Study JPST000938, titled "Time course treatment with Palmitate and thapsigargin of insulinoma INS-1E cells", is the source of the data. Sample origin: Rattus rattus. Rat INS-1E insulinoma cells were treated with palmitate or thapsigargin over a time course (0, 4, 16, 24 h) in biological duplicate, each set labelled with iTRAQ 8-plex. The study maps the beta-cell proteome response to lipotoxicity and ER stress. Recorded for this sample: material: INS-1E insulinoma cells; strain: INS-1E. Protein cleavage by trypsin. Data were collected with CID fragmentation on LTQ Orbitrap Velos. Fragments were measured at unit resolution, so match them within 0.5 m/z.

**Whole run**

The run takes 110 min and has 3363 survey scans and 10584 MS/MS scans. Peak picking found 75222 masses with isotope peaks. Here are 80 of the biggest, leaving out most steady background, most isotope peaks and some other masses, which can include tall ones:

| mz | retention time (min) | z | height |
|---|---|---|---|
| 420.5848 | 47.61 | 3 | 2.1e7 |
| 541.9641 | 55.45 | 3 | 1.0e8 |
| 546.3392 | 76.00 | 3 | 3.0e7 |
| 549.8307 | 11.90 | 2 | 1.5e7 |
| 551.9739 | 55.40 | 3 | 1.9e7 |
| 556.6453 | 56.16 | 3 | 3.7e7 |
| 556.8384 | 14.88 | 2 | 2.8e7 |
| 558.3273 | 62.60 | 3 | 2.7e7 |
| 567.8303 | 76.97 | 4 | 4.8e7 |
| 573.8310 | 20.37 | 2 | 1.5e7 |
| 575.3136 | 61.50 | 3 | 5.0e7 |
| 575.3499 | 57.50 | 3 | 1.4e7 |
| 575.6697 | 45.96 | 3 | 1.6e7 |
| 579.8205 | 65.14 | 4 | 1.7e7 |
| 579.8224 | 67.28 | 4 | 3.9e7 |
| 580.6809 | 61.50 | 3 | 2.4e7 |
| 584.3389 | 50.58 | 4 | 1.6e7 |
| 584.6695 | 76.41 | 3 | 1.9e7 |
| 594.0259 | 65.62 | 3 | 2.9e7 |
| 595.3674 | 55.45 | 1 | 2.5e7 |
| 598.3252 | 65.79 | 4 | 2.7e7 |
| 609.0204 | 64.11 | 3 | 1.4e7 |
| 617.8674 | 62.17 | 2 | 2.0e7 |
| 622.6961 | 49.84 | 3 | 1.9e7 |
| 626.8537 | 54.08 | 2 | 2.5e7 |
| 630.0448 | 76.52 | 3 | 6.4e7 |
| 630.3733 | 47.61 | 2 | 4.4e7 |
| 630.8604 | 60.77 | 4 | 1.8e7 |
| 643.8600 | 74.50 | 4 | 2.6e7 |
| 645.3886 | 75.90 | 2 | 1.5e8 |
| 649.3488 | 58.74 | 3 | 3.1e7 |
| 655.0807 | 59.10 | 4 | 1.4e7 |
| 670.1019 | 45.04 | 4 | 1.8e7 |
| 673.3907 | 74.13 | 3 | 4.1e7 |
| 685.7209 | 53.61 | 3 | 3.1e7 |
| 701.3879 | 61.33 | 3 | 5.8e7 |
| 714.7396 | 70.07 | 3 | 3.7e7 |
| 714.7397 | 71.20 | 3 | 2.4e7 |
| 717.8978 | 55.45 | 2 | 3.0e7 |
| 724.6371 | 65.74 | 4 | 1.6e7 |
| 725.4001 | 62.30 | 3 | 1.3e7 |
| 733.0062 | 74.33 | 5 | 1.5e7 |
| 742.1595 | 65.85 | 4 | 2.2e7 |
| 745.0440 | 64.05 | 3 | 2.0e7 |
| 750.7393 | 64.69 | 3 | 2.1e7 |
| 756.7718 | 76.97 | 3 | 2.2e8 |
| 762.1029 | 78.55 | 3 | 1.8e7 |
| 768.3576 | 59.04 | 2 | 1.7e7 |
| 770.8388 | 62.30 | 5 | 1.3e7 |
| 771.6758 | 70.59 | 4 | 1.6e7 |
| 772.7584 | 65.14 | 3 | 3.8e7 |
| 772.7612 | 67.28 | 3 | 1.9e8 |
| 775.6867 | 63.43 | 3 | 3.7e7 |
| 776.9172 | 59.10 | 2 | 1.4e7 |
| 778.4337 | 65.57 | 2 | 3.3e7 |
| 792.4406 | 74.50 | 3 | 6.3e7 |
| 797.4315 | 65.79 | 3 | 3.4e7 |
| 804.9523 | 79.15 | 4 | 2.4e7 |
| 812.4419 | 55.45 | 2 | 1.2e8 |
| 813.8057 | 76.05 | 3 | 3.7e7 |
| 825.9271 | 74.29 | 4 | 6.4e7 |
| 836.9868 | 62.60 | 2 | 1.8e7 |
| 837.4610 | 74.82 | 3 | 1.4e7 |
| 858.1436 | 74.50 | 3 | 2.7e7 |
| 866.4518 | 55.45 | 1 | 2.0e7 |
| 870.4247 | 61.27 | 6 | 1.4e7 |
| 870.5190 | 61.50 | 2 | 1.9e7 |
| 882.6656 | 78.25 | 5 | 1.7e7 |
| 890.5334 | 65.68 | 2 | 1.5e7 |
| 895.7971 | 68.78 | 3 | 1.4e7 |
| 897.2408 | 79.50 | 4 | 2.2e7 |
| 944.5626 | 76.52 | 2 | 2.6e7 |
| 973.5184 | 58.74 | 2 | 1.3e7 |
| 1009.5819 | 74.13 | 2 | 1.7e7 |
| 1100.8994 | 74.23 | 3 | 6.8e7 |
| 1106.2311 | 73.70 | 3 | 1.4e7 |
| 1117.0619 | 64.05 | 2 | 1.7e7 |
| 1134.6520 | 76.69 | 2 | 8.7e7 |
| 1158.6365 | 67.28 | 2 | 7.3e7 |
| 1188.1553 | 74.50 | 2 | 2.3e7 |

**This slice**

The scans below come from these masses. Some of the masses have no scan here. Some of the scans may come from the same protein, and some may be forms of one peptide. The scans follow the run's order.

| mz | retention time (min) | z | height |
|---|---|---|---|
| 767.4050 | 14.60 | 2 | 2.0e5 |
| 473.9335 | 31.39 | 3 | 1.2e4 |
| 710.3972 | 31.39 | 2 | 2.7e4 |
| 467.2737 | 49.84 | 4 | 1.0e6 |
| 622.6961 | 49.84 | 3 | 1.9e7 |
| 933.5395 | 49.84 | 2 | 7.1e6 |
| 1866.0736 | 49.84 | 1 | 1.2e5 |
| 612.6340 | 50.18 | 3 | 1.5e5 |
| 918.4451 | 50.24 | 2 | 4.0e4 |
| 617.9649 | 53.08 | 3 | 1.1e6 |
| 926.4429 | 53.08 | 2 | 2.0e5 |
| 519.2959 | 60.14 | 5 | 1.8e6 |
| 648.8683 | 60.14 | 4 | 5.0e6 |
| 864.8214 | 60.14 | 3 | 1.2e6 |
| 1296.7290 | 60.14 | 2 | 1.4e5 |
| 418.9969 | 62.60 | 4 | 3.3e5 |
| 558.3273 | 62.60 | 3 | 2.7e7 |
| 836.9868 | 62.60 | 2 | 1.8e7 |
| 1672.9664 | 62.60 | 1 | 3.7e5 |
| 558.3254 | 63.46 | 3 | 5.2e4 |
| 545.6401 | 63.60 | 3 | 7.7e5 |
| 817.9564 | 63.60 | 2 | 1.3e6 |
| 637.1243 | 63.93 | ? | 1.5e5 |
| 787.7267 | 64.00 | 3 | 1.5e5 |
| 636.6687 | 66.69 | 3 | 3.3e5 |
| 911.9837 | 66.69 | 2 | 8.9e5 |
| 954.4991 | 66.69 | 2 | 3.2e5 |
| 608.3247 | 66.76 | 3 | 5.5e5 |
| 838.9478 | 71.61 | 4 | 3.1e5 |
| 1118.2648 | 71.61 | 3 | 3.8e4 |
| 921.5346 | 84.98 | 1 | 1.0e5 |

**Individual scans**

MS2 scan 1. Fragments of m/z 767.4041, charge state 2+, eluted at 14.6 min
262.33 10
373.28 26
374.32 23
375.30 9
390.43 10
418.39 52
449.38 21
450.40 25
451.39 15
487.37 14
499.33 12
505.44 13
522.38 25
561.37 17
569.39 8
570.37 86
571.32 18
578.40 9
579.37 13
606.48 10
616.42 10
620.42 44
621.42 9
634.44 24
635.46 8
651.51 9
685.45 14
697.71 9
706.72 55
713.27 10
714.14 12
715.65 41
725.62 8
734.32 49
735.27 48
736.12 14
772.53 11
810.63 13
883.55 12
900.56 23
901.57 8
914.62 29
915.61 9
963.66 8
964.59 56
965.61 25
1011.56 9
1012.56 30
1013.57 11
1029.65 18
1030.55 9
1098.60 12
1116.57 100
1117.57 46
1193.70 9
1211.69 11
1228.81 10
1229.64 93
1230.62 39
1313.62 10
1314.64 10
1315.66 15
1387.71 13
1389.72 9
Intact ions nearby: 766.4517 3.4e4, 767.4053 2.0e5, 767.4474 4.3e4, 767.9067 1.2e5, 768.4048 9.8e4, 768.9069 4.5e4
Explained peaks: b6 (1012.56), y2 (522.38), y3-NH3 (634.44), y7-NH3 (1098.60), b5 (883.55), b6 iso1 (1013.57), y3 (651.51), y3-NH3 iso1 (635.46)
Peptide candidates:
- [iTRAQ8plex]-NDSDFEAK[iTRAQ8plex] - 55%
- something unlisted - 45%
Source protein: Ubiquitin-associated protein 2 (Ubap2, A0A0G2JYI7, Rattus norvegicus), if the peptide is right

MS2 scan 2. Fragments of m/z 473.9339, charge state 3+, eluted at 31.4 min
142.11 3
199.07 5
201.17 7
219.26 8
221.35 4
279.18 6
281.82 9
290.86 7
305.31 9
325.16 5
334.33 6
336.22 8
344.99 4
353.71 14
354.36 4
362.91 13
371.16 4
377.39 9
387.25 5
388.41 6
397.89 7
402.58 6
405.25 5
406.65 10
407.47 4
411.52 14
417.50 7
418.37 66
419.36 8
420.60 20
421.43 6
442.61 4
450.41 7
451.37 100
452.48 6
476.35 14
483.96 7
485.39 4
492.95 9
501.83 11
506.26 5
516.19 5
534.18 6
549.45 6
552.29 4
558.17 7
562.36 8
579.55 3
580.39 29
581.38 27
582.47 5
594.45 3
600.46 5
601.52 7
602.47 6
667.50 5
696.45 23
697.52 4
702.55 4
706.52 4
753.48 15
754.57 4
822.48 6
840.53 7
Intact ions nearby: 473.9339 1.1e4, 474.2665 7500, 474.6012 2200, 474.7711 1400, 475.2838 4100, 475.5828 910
Explained peaks: y1 (451.37), b1 (418.37), y2 (580.39), b3 (696.45), y5(2+) or b5(2+) (420.60), b4 (753.48), b6-H2O(2+) (476.35), y4(2+) (362.91), y6(2+) (501.83), b4(2+) (377.39), y6-H2O(2+) (492.95), y2-H2O (562.36), b1 iso1 (419.36), b5 (840.53), y1 iso1 (452.48), y3 (667.50), b3 iso1 (697.52), b4 iso1 (754.57)
Peptide candidates:
- [iTRAQ8plex]-LYN[Deamidated]GSEK[iTRAQ8plex] - 95%
Source protein: Oxysterol-binding protein (Osbpl8, A0A0G2JXN8, Rattus norvegicus)

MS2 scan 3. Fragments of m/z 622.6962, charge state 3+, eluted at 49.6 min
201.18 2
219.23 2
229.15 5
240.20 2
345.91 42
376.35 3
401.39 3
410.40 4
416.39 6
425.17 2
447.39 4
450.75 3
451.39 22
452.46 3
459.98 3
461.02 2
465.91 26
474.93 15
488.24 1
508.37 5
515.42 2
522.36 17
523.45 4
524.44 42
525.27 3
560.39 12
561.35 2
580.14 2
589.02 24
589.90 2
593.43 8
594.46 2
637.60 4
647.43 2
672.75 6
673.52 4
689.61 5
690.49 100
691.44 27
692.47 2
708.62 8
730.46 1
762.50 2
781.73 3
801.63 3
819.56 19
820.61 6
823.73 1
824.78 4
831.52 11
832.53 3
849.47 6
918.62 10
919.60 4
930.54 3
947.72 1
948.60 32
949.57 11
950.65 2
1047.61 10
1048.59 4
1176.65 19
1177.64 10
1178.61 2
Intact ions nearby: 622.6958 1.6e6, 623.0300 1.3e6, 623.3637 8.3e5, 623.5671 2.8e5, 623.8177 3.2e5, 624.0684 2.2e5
Explained peaks: y4 (690.49), y4(2+) (345.91), b8(2+) (524.44), b7 (948.60), y4 iso1 (691.44), b7-H2O(2+) (465.91), b9(2+) (589.02), y1 (451.39), b9 (1176.65), y5 (819.56), y2 (522.36), b7(2+) (474.93), b3 (560.39), b7 iso1 (949.57), b6-H2O (831.52), b9 iso1 (1177.64), b8 (1047.61), y6 (918.62), b12(2+) (708.62), y3 (593.43), y5 iso1 (820.61), b6-H2O(2+) (416.39), b6 (849.47), y6 iso1 (919.60), b8 iso1 (1048.59), y5(2+) (410.40), y2 iso1 (523.45), b10(2+) (637.60), b2 (447.39), b1 (376.35), b7-H2O (930.54), y1 iso1 (452.46), y6(2+) (459.98), b6-H2O iso1 (832.53), b3 iso1 (561.35), b8-H2O(2+) (515.42), b5 (762.50), b4 (647.43), y3 iso1 (594.46)
Peptide candidates:
- [iTRAQ8plex]-AAISDSVVEPAAK[iTRAQ8plex] - 99%
Source protein: Villin-1 (Vil1, A6JVU7, Rattus norvegicus)

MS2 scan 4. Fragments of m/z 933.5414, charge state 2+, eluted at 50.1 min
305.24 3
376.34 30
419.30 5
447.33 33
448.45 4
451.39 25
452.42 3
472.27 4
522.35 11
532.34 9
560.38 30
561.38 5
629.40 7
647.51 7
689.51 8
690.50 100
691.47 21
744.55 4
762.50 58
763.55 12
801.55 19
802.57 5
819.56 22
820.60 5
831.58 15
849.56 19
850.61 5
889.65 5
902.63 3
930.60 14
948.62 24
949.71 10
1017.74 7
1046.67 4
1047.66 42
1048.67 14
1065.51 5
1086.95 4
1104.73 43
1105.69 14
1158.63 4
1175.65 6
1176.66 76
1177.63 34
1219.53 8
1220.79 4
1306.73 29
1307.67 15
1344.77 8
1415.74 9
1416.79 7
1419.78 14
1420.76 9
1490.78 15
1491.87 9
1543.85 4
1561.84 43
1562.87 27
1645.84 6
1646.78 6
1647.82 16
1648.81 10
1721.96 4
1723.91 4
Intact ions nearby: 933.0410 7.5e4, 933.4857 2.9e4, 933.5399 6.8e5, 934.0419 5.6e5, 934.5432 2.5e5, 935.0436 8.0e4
The same neutral mass as scan 3, at another charge and at about the same time. The peaks in common include that scan's b6, b7, b8, b9, y1, y2, y4 and y5.
Explained peaks: y4 (690.50), b9 (1176.66), b5 (762.50), y8 (1104.73), b8 (1047.66), b9 iso1 (1177.63), b2 (447.33), b1 (376.34), b3 (560.38), y10 (1306.73), y1 (451.39), b7 (948.62), y5 (819.56), y4 iso1 (691.47), b6 (849.56), y5-H2O (801.55), b6-H2O (831.58), y10 iso1 (1307.67), y12 (1490.78), y8 iso1 (1105.69), b8 iso1 (1048.67), y11 (1419.78), b7-H2O (930.60), b5 iso1 (763.55), y2 (522.35), b7 iso1 (949.71), y12 iso1 (1491.87), a3 (532.34), y11 iso1 (1420.76), b12 (1415.74), b11 (1344.77), y7 (1017.74), b12 iso1 (1416.79), b4 (647.51), b4-H2O (629.40), y5 iso1 (820.60), b3 iso1 (561.38), a2 (419.30), b6 iso1 (850.61), b9-H2O (1158.63), b2 iso1 (448.45), b5-H2O (744.55), y1 iso1 (452.42)
Peptide candidates:
- [iTRAQ8plex]-AAISDSVVEPAAK[iTRAQ8plex] - 99%
Source protein: Villin-1 (Vil1, A6JVU7, Rattus norvegicus)

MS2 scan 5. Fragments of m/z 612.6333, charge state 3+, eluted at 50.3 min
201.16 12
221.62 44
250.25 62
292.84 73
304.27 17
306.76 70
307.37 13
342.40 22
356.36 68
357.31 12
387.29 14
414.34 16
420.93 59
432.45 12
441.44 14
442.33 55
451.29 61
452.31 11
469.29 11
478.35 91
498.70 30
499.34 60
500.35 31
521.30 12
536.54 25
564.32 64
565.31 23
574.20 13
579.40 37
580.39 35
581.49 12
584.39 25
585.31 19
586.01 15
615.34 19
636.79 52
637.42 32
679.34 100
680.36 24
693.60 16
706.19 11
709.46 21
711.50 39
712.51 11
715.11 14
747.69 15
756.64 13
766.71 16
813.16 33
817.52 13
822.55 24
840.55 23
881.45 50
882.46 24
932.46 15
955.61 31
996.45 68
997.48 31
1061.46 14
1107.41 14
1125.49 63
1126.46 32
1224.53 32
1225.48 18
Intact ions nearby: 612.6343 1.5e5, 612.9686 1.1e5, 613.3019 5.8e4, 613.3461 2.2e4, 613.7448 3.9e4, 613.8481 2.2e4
Explained peaks: y5 (679.34), b6(2+) (478.35), b3(2+) (306.76), b4(2+) (356.36), y7 (996.45), y4 (564.32), y8 (1125.49), b2(2+) (250.25), y3 (451.29), b2 (499.34), b5(2+) (420.93), b1 (442.33), b8(2+) (636.79), y6 (881.45), b1(2+) (221.62), b4 (711.50), b7(2+) (579.40), y9 (1224.53), y8 iso1 (1126.46), b6 (955.61), y7 iso1 (997.48), y7(2+) (498.70), a3 (584.39), b5-H2O or b11-H2O(2+) (822.55), y5 iso1 (680.36), y6 iso1 (882.46), y4 iso1 (565.31), b5 (840.55), y9 iso1 (1225.48), y2 (304.27), b9(2+) (693.60), a1 (414.34), y6(2+) (441.44), y6-H2O(2+) (432.45), b6-H2O(2+) (469.29), y3 iso1 (452.31), b4 iso1 (712.51)
Peptide candidates:
- [iTRAQ8plex]-HGIVEDW[Oxidation]DLM[Oxidation]ER - 90%
Source protein: Actin-related protein 3 (Actr3, Q4V7C7, Rattus norvegicus)

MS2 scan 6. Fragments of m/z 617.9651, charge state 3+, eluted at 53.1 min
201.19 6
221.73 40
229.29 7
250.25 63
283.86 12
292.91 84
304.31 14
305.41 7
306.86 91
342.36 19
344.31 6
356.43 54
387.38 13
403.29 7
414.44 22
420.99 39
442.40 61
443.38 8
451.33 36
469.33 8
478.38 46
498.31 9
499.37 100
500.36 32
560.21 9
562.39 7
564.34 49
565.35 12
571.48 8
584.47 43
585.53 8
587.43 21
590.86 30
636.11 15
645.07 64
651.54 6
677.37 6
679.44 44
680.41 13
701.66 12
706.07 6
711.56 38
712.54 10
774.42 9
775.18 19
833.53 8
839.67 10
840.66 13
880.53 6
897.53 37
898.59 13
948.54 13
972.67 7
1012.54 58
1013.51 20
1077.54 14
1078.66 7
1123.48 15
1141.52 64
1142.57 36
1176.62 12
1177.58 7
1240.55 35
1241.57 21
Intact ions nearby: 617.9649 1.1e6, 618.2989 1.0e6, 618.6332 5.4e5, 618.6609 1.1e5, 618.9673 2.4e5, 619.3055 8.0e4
Relative to scan 5, the neutral mass is about 16.00 Da heavier. The peaks in common include scan 5's b4(2+), b5, b5(2+), b6(2+), y2, y3, y4 and y5. Shifted by that mass, divided by the ion's charge: that scan's b7(2+) to 587.43, b8(2+) to 645.07, b9(2+) to 701.66, y6 to 897.53, y7 to 1012.54.
Explained peaks: b2 (499.37), b3(2+) (306.86), b8(2+) (645.07), y8 (1141.52), b2(2+) (250.25), b1 (442.40), y7 (1012.54), b4(2+) (356.43), y4 (564.34), b6(2+) (478.38), y5 (679.44), a3 (584.47), b1(2+) (221.73), b5(2+) (420.99), b4 (711.56), y6 (897.53), y8 iso1 (1142.57), y3 (451.33), y9 (1240.55), b2 iso1 (500.36), a1 (414.44), b7(2+) (587.43), y9 iso1 (1241.57), y7 iso1 (1013.51), b10(2+) (775.18), b8-H2O(2+) (636.11), y2 (304.31), b5 (840.66), y6 iso1 (898.59), y5 iso1 (680.41), y4 iso1 (565.35), b9(2+) (701.66), b4 iso1 (712.54), b11(2+) (839.67), y8(2+) (571.48), b6-H2O(2+) (469.33), b1 iso1 (443.38), y8-H2O(2+) (562.39), y6-NH3 (880.53), y11(2+) (706.07), y10(2+) (677.37)
Peptide candidates:
- [iTRAQ8plex]-HGIVEDW[Dioxidation]DLM[Oxidation]ER - 90%
Source protein: Actin-related protein 3 (Actr3, Q4V7C7, Rattus norvegicus)

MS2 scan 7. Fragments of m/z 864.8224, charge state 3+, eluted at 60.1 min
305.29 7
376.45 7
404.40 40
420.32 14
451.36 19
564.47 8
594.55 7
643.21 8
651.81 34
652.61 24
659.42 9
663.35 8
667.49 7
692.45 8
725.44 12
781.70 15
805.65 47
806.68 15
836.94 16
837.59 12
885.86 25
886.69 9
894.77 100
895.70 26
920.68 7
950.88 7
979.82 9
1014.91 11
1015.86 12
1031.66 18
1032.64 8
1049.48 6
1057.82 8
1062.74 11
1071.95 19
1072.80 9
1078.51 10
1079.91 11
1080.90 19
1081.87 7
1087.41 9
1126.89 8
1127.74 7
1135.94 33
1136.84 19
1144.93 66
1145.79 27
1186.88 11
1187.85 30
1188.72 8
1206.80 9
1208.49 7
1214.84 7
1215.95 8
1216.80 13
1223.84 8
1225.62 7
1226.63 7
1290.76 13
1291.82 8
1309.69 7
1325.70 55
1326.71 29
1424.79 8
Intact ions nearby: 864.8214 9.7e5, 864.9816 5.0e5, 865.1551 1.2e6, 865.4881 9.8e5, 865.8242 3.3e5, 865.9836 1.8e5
Explained peaks: b13(2+) (894.77), y5 (805.65), b8(2+) (651.81), b7 (1187.85), b17(2+) (1071.95), y1 (451.36), b6 (1031.66), b12(2+) or y13-H2O(2+) (836.94), y5 iso1 (806.68), y12(2+) (781.70), b1 (420.32), y9-NH3 (1216.80), y10 (1290.76), y17(3+) (725.44), b17-H2O(2+) (1062.74), y17(2+) (1087.41), b15(2+) (979.82), y4 (692.45), y10 iso1 (1291.82), y2 (564.47), b7 iso1 (1188.72), y6 (920.68), b7(2+) (594.55)
Peptide candidates:
- [iTRAQ8plex]-DRVQVERDGLAEDLGALK[iTRAQ8plex] - 99%
Source protein: Peripherin (Prph, P21807, Rattus norvegicus)

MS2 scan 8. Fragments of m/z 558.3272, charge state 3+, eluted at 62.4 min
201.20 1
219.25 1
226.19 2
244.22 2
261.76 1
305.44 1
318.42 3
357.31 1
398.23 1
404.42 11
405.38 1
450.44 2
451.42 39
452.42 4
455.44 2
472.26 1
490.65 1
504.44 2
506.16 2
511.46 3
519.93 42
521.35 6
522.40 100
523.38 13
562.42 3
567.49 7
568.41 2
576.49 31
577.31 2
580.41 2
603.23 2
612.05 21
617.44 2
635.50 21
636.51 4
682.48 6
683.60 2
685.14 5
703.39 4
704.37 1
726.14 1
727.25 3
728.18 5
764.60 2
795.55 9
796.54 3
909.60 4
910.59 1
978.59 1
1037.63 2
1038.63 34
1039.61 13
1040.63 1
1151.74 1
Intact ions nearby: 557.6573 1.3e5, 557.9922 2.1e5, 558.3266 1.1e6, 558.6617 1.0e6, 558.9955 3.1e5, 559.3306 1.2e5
Explained peaks: y2 (522.40), b6(2+) (519.93), y1 (451.42), b6 (1038.63), b7(2+) (576.49), b8(2+) (612.05), y3 (635.50), y2 iso1 (523.38), b6 iso1 (1039.61), b1 (404.42), b4 (795.55), b3 (682.48), y1 iso1 (452.42), y3 iso1 (636.51), b5 (909.60), y3(2+) (318.42), b4 iso1 (796.54), b5(2+) (455.44), y4 (764.60), b3 iso1 (683.60), b1 iso1 (405.38), b7 (1151.74), b5 iso1 (910.59)
Peptide candidates:
- [iTRAQ8plex]-VYDLNEIAK[iTRAQ8plex] - 99%
Source protein: Ester hydrolase C11orf54 homolog (Q5U2Q3, Rattus norvegicus)

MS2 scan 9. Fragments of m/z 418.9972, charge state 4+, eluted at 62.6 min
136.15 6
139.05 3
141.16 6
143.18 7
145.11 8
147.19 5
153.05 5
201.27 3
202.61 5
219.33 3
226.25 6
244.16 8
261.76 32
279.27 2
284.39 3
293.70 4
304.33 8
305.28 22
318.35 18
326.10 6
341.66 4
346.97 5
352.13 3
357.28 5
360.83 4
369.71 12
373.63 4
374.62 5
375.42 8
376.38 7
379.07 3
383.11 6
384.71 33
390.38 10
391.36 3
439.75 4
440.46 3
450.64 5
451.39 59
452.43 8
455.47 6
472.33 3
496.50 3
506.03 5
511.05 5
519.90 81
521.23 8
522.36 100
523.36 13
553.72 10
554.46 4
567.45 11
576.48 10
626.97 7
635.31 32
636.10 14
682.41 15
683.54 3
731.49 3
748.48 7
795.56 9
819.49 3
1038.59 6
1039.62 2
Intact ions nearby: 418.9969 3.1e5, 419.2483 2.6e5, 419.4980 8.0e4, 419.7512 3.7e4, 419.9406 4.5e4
The same neutral mass as scan 8, in a different charge state and at about the same time. The peaks in common include that scan's b4, b5(2+), b6, b6(2+), b7(2+), y1, y2 and y3(2+).
Explained peaks: y2 (522.36), b6(2+) (519.90), y1 (451.39), y2(2+) (261.76), y8(2+) (635.31), y3(2+) (318.35), b3 (682.41), y2 iso1 (523.36), b2 or b7-H2O(2+) (567.45), b7(2+) (576.48), y7(2+) (553.72), b4 (795.56), y1 iso1 (452.43), immonium Y (136.15), b5(2+) (455.47), b6 (1038.59), y1(2+) (226.25), y5(2+) (439.75), b3 iso1 (683.54), y6(2+) (496.50), b6 iso1 (1039.62)
Peptide candidates:
- [iTRAQ8plex]-VYDLNEIAK[iTRAQ8plex] - 99%
Source protein: Ester hydrolase C11orf54 homolog (Q5U2Q3, Rattus norvegicus)

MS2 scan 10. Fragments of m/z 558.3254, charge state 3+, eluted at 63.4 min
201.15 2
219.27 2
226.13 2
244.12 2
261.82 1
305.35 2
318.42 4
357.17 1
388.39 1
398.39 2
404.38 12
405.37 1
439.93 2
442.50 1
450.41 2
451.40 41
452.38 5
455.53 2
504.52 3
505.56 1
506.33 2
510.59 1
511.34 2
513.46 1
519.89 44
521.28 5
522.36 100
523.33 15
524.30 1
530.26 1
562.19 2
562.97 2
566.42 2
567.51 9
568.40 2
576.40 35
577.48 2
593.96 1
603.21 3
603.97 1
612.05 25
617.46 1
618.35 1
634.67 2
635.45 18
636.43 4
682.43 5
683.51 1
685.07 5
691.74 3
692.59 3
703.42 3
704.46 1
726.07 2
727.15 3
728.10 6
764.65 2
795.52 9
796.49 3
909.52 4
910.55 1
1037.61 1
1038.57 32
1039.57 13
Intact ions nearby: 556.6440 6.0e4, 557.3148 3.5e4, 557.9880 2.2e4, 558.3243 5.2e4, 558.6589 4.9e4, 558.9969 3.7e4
The same neutral mass as scan 9, at another charge. The peaks in common include scan 9's b3, b4, b6, b6(2+), b7(2+), y1, y2 and y3(2+).
Explained peaks: y2 (522.36), b6(2+) (519.89), y1 (451.40), b7(2+) (576.40), b6 (1038.57), b8(2+) (612.05), y3 (635.45), y2 iso1 (523.33), b6 iso1 (1039.57), b1 (404.38), b4 (795.52), b7-H2O(2+) or b2 (567.51), y1 iso1 (452.38), b3 (682.43), y3 iso1 (636.43), y3(2+) (318.42), b5 (909.52), b4 iso1 (796.49), y4 (764.65), b1 iso1 (405.37), b3 iso1 (683.51), b5 iso1 (910.55)
Peptide candidates:
- [iTRAQ8plex]-VYDLNEIAK[iTRAQ8plex] - 99%
Source protein: Ester hydrolase C11orf54 homolog (Q5U2Q3, Rattus norvegicus)

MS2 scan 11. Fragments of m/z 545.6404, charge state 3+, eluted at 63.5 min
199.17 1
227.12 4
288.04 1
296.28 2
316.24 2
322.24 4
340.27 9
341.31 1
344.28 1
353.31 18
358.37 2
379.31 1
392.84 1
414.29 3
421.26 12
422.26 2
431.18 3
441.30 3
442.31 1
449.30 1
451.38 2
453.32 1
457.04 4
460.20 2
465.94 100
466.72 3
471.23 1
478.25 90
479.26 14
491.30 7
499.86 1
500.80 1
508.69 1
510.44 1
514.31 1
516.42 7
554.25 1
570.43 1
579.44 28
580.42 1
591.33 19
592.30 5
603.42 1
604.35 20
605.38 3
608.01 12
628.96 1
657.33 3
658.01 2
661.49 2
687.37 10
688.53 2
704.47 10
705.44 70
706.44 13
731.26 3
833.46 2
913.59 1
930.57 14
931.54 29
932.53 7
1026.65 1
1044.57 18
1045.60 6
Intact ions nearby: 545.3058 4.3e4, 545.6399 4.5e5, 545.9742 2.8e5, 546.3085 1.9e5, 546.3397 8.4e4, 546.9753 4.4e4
Explained peaks: y8(2+) (465.94), y4 (478.25), b4 (705.44), b6 (931.54), b8(2+) (579.44), b3 (604.35), y5 (591.33), b7 (1044.57), y8 (930.57), y4 iso1 (479.26), b4 iso1 (706.44), b9(2+) (608.01), y3 (421.26), y6 (704.47), y6-NH3 or b4-H2O (687.37), y9(2+) (516.42), b6 iso1 (932.53), b2 (491.30), b7 iso1 (1045.60), y5 iso1 (592.30), y2 (322.24), b3 iso1 (605.38), b10(2+) (657.33), y3 iso1 (422.26)
Peptide candidates:
- [iTRAQ8plex]-GEITPELLGVM[Oxidation]R - 99%
Source protein: Guanine nucleotide-binding protein G(z) subunit alpha (Gnaz, P19627, Rattus norvegicus)

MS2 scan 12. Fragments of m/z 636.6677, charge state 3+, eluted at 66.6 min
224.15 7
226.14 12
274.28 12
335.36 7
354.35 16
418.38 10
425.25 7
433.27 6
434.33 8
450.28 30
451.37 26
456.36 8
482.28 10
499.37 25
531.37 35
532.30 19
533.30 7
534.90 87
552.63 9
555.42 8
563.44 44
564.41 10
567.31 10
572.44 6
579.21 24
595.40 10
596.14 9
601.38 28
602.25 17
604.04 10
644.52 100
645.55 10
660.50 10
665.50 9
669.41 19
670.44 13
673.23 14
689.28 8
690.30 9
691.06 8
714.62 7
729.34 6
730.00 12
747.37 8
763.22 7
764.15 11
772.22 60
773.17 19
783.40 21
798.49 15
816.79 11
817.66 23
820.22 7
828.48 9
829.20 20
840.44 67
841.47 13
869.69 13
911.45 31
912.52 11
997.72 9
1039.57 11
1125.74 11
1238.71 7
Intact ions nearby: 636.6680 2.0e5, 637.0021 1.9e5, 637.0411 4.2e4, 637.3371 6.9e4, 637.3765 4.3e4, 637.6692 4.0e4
Explained peaks: b3 (644.52), b7(2+) (534.90), y7 (840.44), b8(2+) (563.44), b2 (531.37), y8 (911.45), y3 (450.28), y4 (579.21), y6 (783.40), y7 iso1 (841.47), b5 (869.69), b11(2+) (730.00), y9 (1039.57), y8 iso1 (912.52), b8 (1125.74), b3 iso1 (645.55), b1 (418.38), b10(2+) (665.50), b6 (997.72), y12(2+) (689.28), y8(2+) (456.36), y3-NH3 (433.27)
Peptide candidates:
- [iTRAQ8plex]-LLLPQQAGFGEC[Carbamidomethyl]DR - 99%
Source protein: Endonuclease domain containing 1 (Endod1, D3ZIP8, Rattus norvegicus)

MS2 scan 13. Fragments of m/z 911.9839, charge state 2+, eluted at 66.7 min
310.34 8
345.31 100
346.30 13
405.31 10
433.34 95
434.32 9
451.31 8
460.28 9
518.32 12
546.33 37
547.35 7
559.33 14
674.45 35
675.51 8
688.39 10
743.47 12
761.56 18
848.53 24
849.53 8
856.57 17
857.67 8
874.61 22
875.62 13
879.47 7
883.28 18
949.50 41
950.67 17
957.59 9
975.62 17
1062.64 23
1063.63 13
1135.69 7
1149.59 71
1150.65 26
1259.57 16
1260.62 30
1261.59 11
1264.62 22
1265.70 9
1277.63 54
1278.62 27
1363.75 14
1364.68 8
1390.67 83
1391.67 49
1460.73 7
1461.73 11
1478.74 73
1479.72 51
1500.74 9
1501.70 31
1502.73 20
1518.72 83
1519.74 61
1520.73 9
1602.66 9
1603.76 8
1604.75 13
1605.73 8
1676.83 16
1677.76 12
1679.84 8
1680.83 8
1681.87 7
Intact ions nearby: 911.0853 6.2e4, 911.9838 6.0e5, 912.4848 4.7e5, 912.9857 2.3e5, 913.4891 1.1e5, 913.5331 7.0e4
Explained peaks: y3 (345.31), b1 (433.34), y12 (1390.67), b10 (1478.74), y10 (1149.59), y11 (1277.63), b10 iso1 (1479.72), y12 iso1 (1391.67), y8 (949.50), b2 (546.33), b3 (674.45), y11-NH3 (1260.62), y11 iso1 (1278.62), y10 iso1 (1150.65), y7 (848.53), y9 (1062.64), b8 (1264.62), b5 (874.61), b4 (761.56), b6 (975.62), b5-H2O (856.57), y8 iso1 (950.67), y11-H2O (1259.57), b9 (1363.75), y5 (559.33), y9 iso1 (1063.63), b5 iso1 (875.62), b4-H2O (743.47), a2 (518.32), y11-NH3 iso1 (1261.59), b10-NH3 (1461.73), y6 (688.39), a1 (405.31), b6-H2O (957.59), y4 (460.28), b1 iso1 (434.32), b8 iso1 (1265.70), b5-H2O iso1 (857.67), y7 iso1 (849.53), b3 iso1 (675.51), b9 iso1 (1364.68), b7 (1135.69), b2 iso1 (547.35), b10-H2O (1460.73)
Peptide candidates:
- [iTRAQ8plex]-QIQSLTC[Carbamidomethyl]EVDGLR - 99%
Source protein: Peripherin (Prph, P21807, Rattus norvegicus)

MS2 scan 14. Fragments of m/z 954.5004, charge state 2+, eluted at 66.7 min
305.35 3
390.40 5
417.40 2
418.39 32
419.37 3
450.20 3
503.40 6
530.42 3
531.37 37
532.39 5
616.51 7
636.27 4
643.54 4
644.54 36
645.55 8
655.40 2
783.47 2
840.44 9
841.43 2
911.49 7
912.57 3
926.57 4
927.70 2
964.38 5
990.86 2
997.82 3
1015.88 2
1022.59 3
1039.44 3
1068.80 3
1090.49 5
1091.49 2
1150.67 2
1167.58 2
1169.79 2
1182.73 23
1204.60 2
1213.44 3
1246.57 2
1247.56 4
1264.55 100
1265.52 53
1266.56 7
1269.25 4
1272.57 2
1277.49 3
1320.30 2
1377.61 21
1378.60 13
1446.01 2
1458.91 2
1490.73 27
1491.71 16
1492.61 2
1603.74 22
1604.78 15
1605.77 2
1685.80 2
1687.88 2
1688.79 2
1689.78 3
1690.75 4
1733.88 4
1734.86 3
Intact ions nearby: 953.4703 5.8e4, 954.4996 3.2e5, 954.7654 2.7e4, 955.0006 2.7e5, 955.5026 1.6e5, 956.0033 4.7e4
The same neutral mass as scan 12, in a different charge state and at about the same time. Recurring here: scan 12's b1, b2, b3, y3, y6, y7, y8 and y9.
Explained peaks: y11 (1264.55), y11 iso1 (1265.52), b2 (531.37), b3 (644.54), b1 (418.39), y13 (1490.73), y12 (1377.61), y13 iso1 (1491.71), y12 iso1 (1378.60), y7 (840.44), b3 iso1 (645.55), y8 (911.49), a3 (616.51), a2 (503.40), b2 iso1 (532.39), a1 (390.40), b13 (1733.88), y11-NH3 (1247.56), y5 (636.27), y9 (1039.44), b13 iso1 (1734.86), b7 (1068.80), b1 iso1 (419.37), y8 iso1 (912.57), y3 (450.20), y11-H2O (1246.57), y7 iso1 (841.43), y10 (1167.58), y6 (783.47), b11 (1458.91)
Peptide candidates:
- [iTRAQ8plex]-LLLPQQAGFGEC[Carbamidomethyl]DR - 99%
Source protein: Endonuclease domain containing 1 (Endod1, D3ZIP8, Rattus norvegicus)

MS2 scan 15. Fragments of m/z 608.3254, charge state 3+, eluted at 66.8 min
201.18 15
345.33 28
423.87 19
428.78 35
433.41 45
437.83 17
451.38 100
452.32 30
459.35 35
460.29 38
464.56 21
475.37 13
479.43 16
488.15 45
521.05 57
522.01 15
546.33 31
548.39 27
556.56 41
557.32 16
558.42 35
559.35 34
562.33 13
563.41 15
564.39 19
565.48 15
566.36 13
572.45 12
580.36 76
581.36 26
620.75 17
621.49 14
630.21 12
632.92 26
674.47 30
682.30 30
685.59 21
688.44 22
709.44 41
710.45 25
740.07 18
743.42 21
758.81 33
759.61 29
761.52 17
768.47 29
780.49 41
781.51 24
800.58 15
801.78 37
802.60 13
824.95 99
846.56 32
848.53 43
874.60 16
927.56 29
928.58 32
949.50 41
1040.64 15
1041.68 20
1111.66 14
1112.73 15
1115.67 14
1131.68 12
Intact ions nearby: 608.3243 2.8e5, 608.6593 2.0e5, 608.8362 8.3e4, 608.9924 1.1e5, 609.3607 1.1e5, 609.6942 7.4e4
The same neutral mass as scan 13, at another charge and at about the same time. Recurring here: scan 13's b3, b4, b5, y3, y4, y6, y7 and y8.
Explained peaks: b12(2+) (824.95), b1 (433.41), b6(2+) (488.15), y7 (848.53), y8 (949.50), y4 (460.29), b2 (546.33), b9(2+) (682.30), b3 (674.47), b11(2+) (768.47), y3 (345.33), b8(2+) (632.92), y6 (688.44), b4-H2O (743.42), b10(2+) (740.07), b4 (761.52), b6-H2O(2+) (479.43), b5 (874.60), y8(2+) (475.37)
Peptide candidates:
- [iTRAQ8plex]-QIQSLTC[Carbamidomethyl]EVDGLR - 99%
Source protein: Peripherin (Prph, P21807, Rattus norvegicus)

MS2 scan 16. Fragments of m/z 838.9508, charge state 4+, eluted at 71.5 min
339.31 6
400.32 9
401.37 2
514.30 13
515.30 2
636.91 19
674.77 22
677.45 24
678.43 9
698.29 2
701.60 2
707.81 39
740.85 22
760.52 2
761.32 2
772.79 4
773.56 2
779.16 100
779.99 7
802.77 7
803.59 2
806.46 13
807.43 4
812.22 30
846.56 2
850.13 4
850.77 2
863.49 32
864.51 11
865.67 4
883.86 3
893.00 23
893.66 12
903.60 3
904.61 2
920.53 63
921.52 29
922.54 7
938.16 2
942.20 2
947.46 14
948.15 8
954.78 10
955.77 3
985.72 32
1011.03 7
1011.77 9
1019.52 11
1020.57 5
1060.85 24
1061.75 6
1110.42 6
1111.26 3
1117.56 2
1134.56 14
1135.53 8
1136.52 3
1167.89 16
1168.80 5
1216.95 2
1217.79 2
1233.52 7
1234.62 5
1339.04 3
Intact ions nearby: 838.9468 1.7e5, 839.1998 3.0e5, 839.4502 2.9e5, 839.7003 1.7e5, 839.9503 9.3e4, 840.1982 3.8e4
Explained peaks: b15(3+) (779.16), y8 (920.53), b13(3+) (707.81), y7 (863.49), b16(3+) (812.22), y8 iso1 (921.52), b13(2+) (1060.85), y5 or b3 (677.45), y21(3+) or b19(3+) (893.00), b12(3+) (674.77), b14(3+) (740.85), b15(2+) (1167.89), b20(3+) (947.46), y10 (1134.56), y4 (514.30), y6 (806.46), y7 iso1 (864.51), y9 (1019.52), b11(2+) (954.78), y3 (400.32), y10 iso1 (1135.53), y11 (1233.52), b14(2+) (1110.42), y9 iso1 (1020.57), y11 iso1 (1234.62), y6 iso1 (807.43), b5 (903.60), y4 iso1 (515.30), b8(2+) (760.52), y3 iso1 (401.37)
Peptide candidates:
- [iTRAQ8plex]-TRDPEK[iTRAQ8plex]LALC[Carbamidomethyl]DIVVDVGGEYNPQR - 99%
Source protein: MYG1 exonuclease (Myg1, Q641W2, Rattus norvegicus)

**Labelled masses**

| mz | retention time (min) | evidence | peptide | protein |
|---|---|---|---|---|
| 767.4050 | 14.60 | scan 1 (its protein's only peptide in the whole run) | [iTRAQ8plex]-NDSDFEAK[iTRAQ8plex] (uncertain) | Ubap2, if the peptide is right (rests on one peptide) |
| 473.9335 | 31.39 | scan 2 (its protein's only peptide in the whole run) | [iTRAQ8plex]-LYN[Deamidated]GSEK[iTRAQ8plex] | Osbpl8 (rests on one peptide) |
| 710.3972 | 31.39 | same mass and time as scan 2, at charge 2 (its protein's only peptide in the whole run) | [iTRAQ8plex]-LYN[Deamidated]GSEK[iTRAQ8plex] | Osbpl8 (rests on one peptide) |
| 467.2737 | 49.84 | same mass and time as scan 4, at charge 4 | [iTRAQ8plex]-AAISDSVVEPAAK[iTRAQ8plex] | Vil1 |
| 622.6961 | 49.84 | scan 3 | [iTRAQ8plex]-AAISDSVVEPAAK[iTRAQ8plex] | Vil1 |
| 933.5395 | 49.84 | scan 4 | [iTRAQ8plex]-AAISDSVVEPAAK[iTRAQ8plex] | Vil1 |
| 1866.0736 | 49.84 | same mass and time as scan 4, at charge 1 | [iTRAQ8plex]-AAISDSVVEPAAK[iTRAQ8plex] | Vil1 |
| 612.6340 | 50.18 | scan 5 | [iTRAQ8plex]-HGIVEDW[Oxidation]DLM[Oxidation]ER | Actr3 |
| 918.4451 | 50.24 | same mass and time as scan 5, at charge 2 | [iTRAQ8plex]-HGIVEDW[Oxidation]DLM[Oxidation]ER | Actr3 |
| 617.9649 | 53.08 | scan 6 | [iTRAQ8plex]-HGIVEDW[Dioxidation]DLM[Oxidation]ER | Actr3 |
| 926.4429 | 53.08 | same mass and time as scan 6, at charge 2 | [iTRAQ8plex]-HGIVEDW[Dioxidation]DLM[Oxidation]ER | Actr3 |
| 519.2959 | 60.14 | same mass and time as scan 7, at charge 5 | [iTRAQ8plex]-DRVQVERDGLAEDLGALK[iTRAQ8plex] | Prph |
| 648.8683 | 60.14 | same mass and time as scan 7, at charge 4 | [iTRAQ8plex]-DRVQVERDGLAEDLGALK[iTRAQ8plex] | Prph |
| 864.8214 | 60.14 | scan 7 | [iTRAQ8plex]-DRVQVERDGLAEDLGALK[iTRAQ8plex] | Prph |
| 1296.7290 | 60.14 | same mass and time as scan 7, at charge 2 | [iTRAQ8plex]-DRVQVERDGLAEDLGALK[iTRAQ8plex] | Prph |
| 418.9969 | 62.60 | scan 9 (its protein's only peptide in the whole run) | [iTRAQ8plex]-VYDLNEIAK[iTRAQ8plex] | Ester hydrolase C11orf54 homolog (Q5U2Q3) (rests on one peptide) |
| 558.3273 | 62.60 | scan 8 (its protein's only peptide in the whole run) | [iTRAQ8plex]-VYDLNEIAK[iTRAQ8plex] | Ester hydrolase C11orf54 homolog (Q5U2Q3) (rests on one peptide) |
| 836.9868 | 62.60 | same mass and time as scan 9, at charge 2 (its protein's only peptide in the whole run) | [iTRAQ8plex]-VYDLNEIAK[iTRAQ8plex] | Ester hydrolase C11orf54 homolog (Q5U2Q3) (rests on one peptide) |
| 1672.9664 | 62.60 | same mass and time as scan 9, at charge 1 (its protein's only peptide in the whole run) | [iTRAQ8plex]-VYDLNEIAK[iTRAQ8plex] | Ester hydrolase C11orf54 homolog (Q5U2Q3) (rests on one peptide) |
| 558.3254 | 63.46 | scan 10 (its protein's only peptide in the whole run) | [iTRAQ8plex]-VYDLNEIAK[iTRAQ8plex] | Ester hydrolase C11orf54 homolog (Q5U2Q3) (rests on one peptide) |
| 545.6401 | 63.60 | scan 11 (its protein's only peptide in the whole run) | [iTRAQ8plex]-GEITPELLGVM[Oxidation]R | Gnaz (rests on one peptide) |
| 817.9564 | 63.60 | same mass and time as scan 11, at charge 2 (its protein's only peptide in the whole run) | [iTRAQ8plex]-GEITPELLGVM[Oxidation]R | Gnaz (rests on one peptide) |
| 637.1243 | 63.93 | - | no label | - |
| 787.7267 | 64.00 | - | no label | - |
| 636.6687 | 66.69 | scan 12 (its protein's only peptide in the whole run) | [iTRAQ8plex]-LLLPQQAGFGEC[Carbamidomethyl]DR | Endod1 (rests on one peptide) |
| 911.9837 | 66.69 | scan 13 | [iTRAQ8plex]-QIQSLTC[Carbamidomethyl]EVDGLR | Prph |
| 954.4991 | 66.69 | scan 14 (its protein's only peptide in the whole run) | [iTRAQ8plex]-LLLPQQAGFGEC[Carbamidomethyl]DR | Endod1 (rests on one peptide) |
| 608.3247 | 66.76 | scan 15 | [iTRAQ8plex]-QIQSLTC[Carbamidomethyl]EVDGLR | Prph |
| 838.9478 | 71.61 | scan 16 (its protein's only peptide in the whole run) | [iTRAQ8plex]-TRDPEK[iTRAQ8plex]LALC[Carbamidomethyl]DIVVDVGGEYNPQR | Myg1 (rests on one peptide) |
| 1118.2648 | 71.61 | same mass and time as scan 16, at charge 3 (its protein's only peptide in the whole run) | [iTRAQ8plex]-TRDPEK[iTRAQ8plex]LALC[Carbamidomethyl]DIVVDVGGEYNPQR | Myg1 (rests on one peptide) |
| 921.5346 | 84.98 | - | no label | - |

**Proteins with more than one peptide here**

- Scans 7, 13 and 15: 2 peptides of Peripherin (Prph, P21807, Rattus norvegicus). These scans cover residues 160-177 and 315-327 of its 468 residues.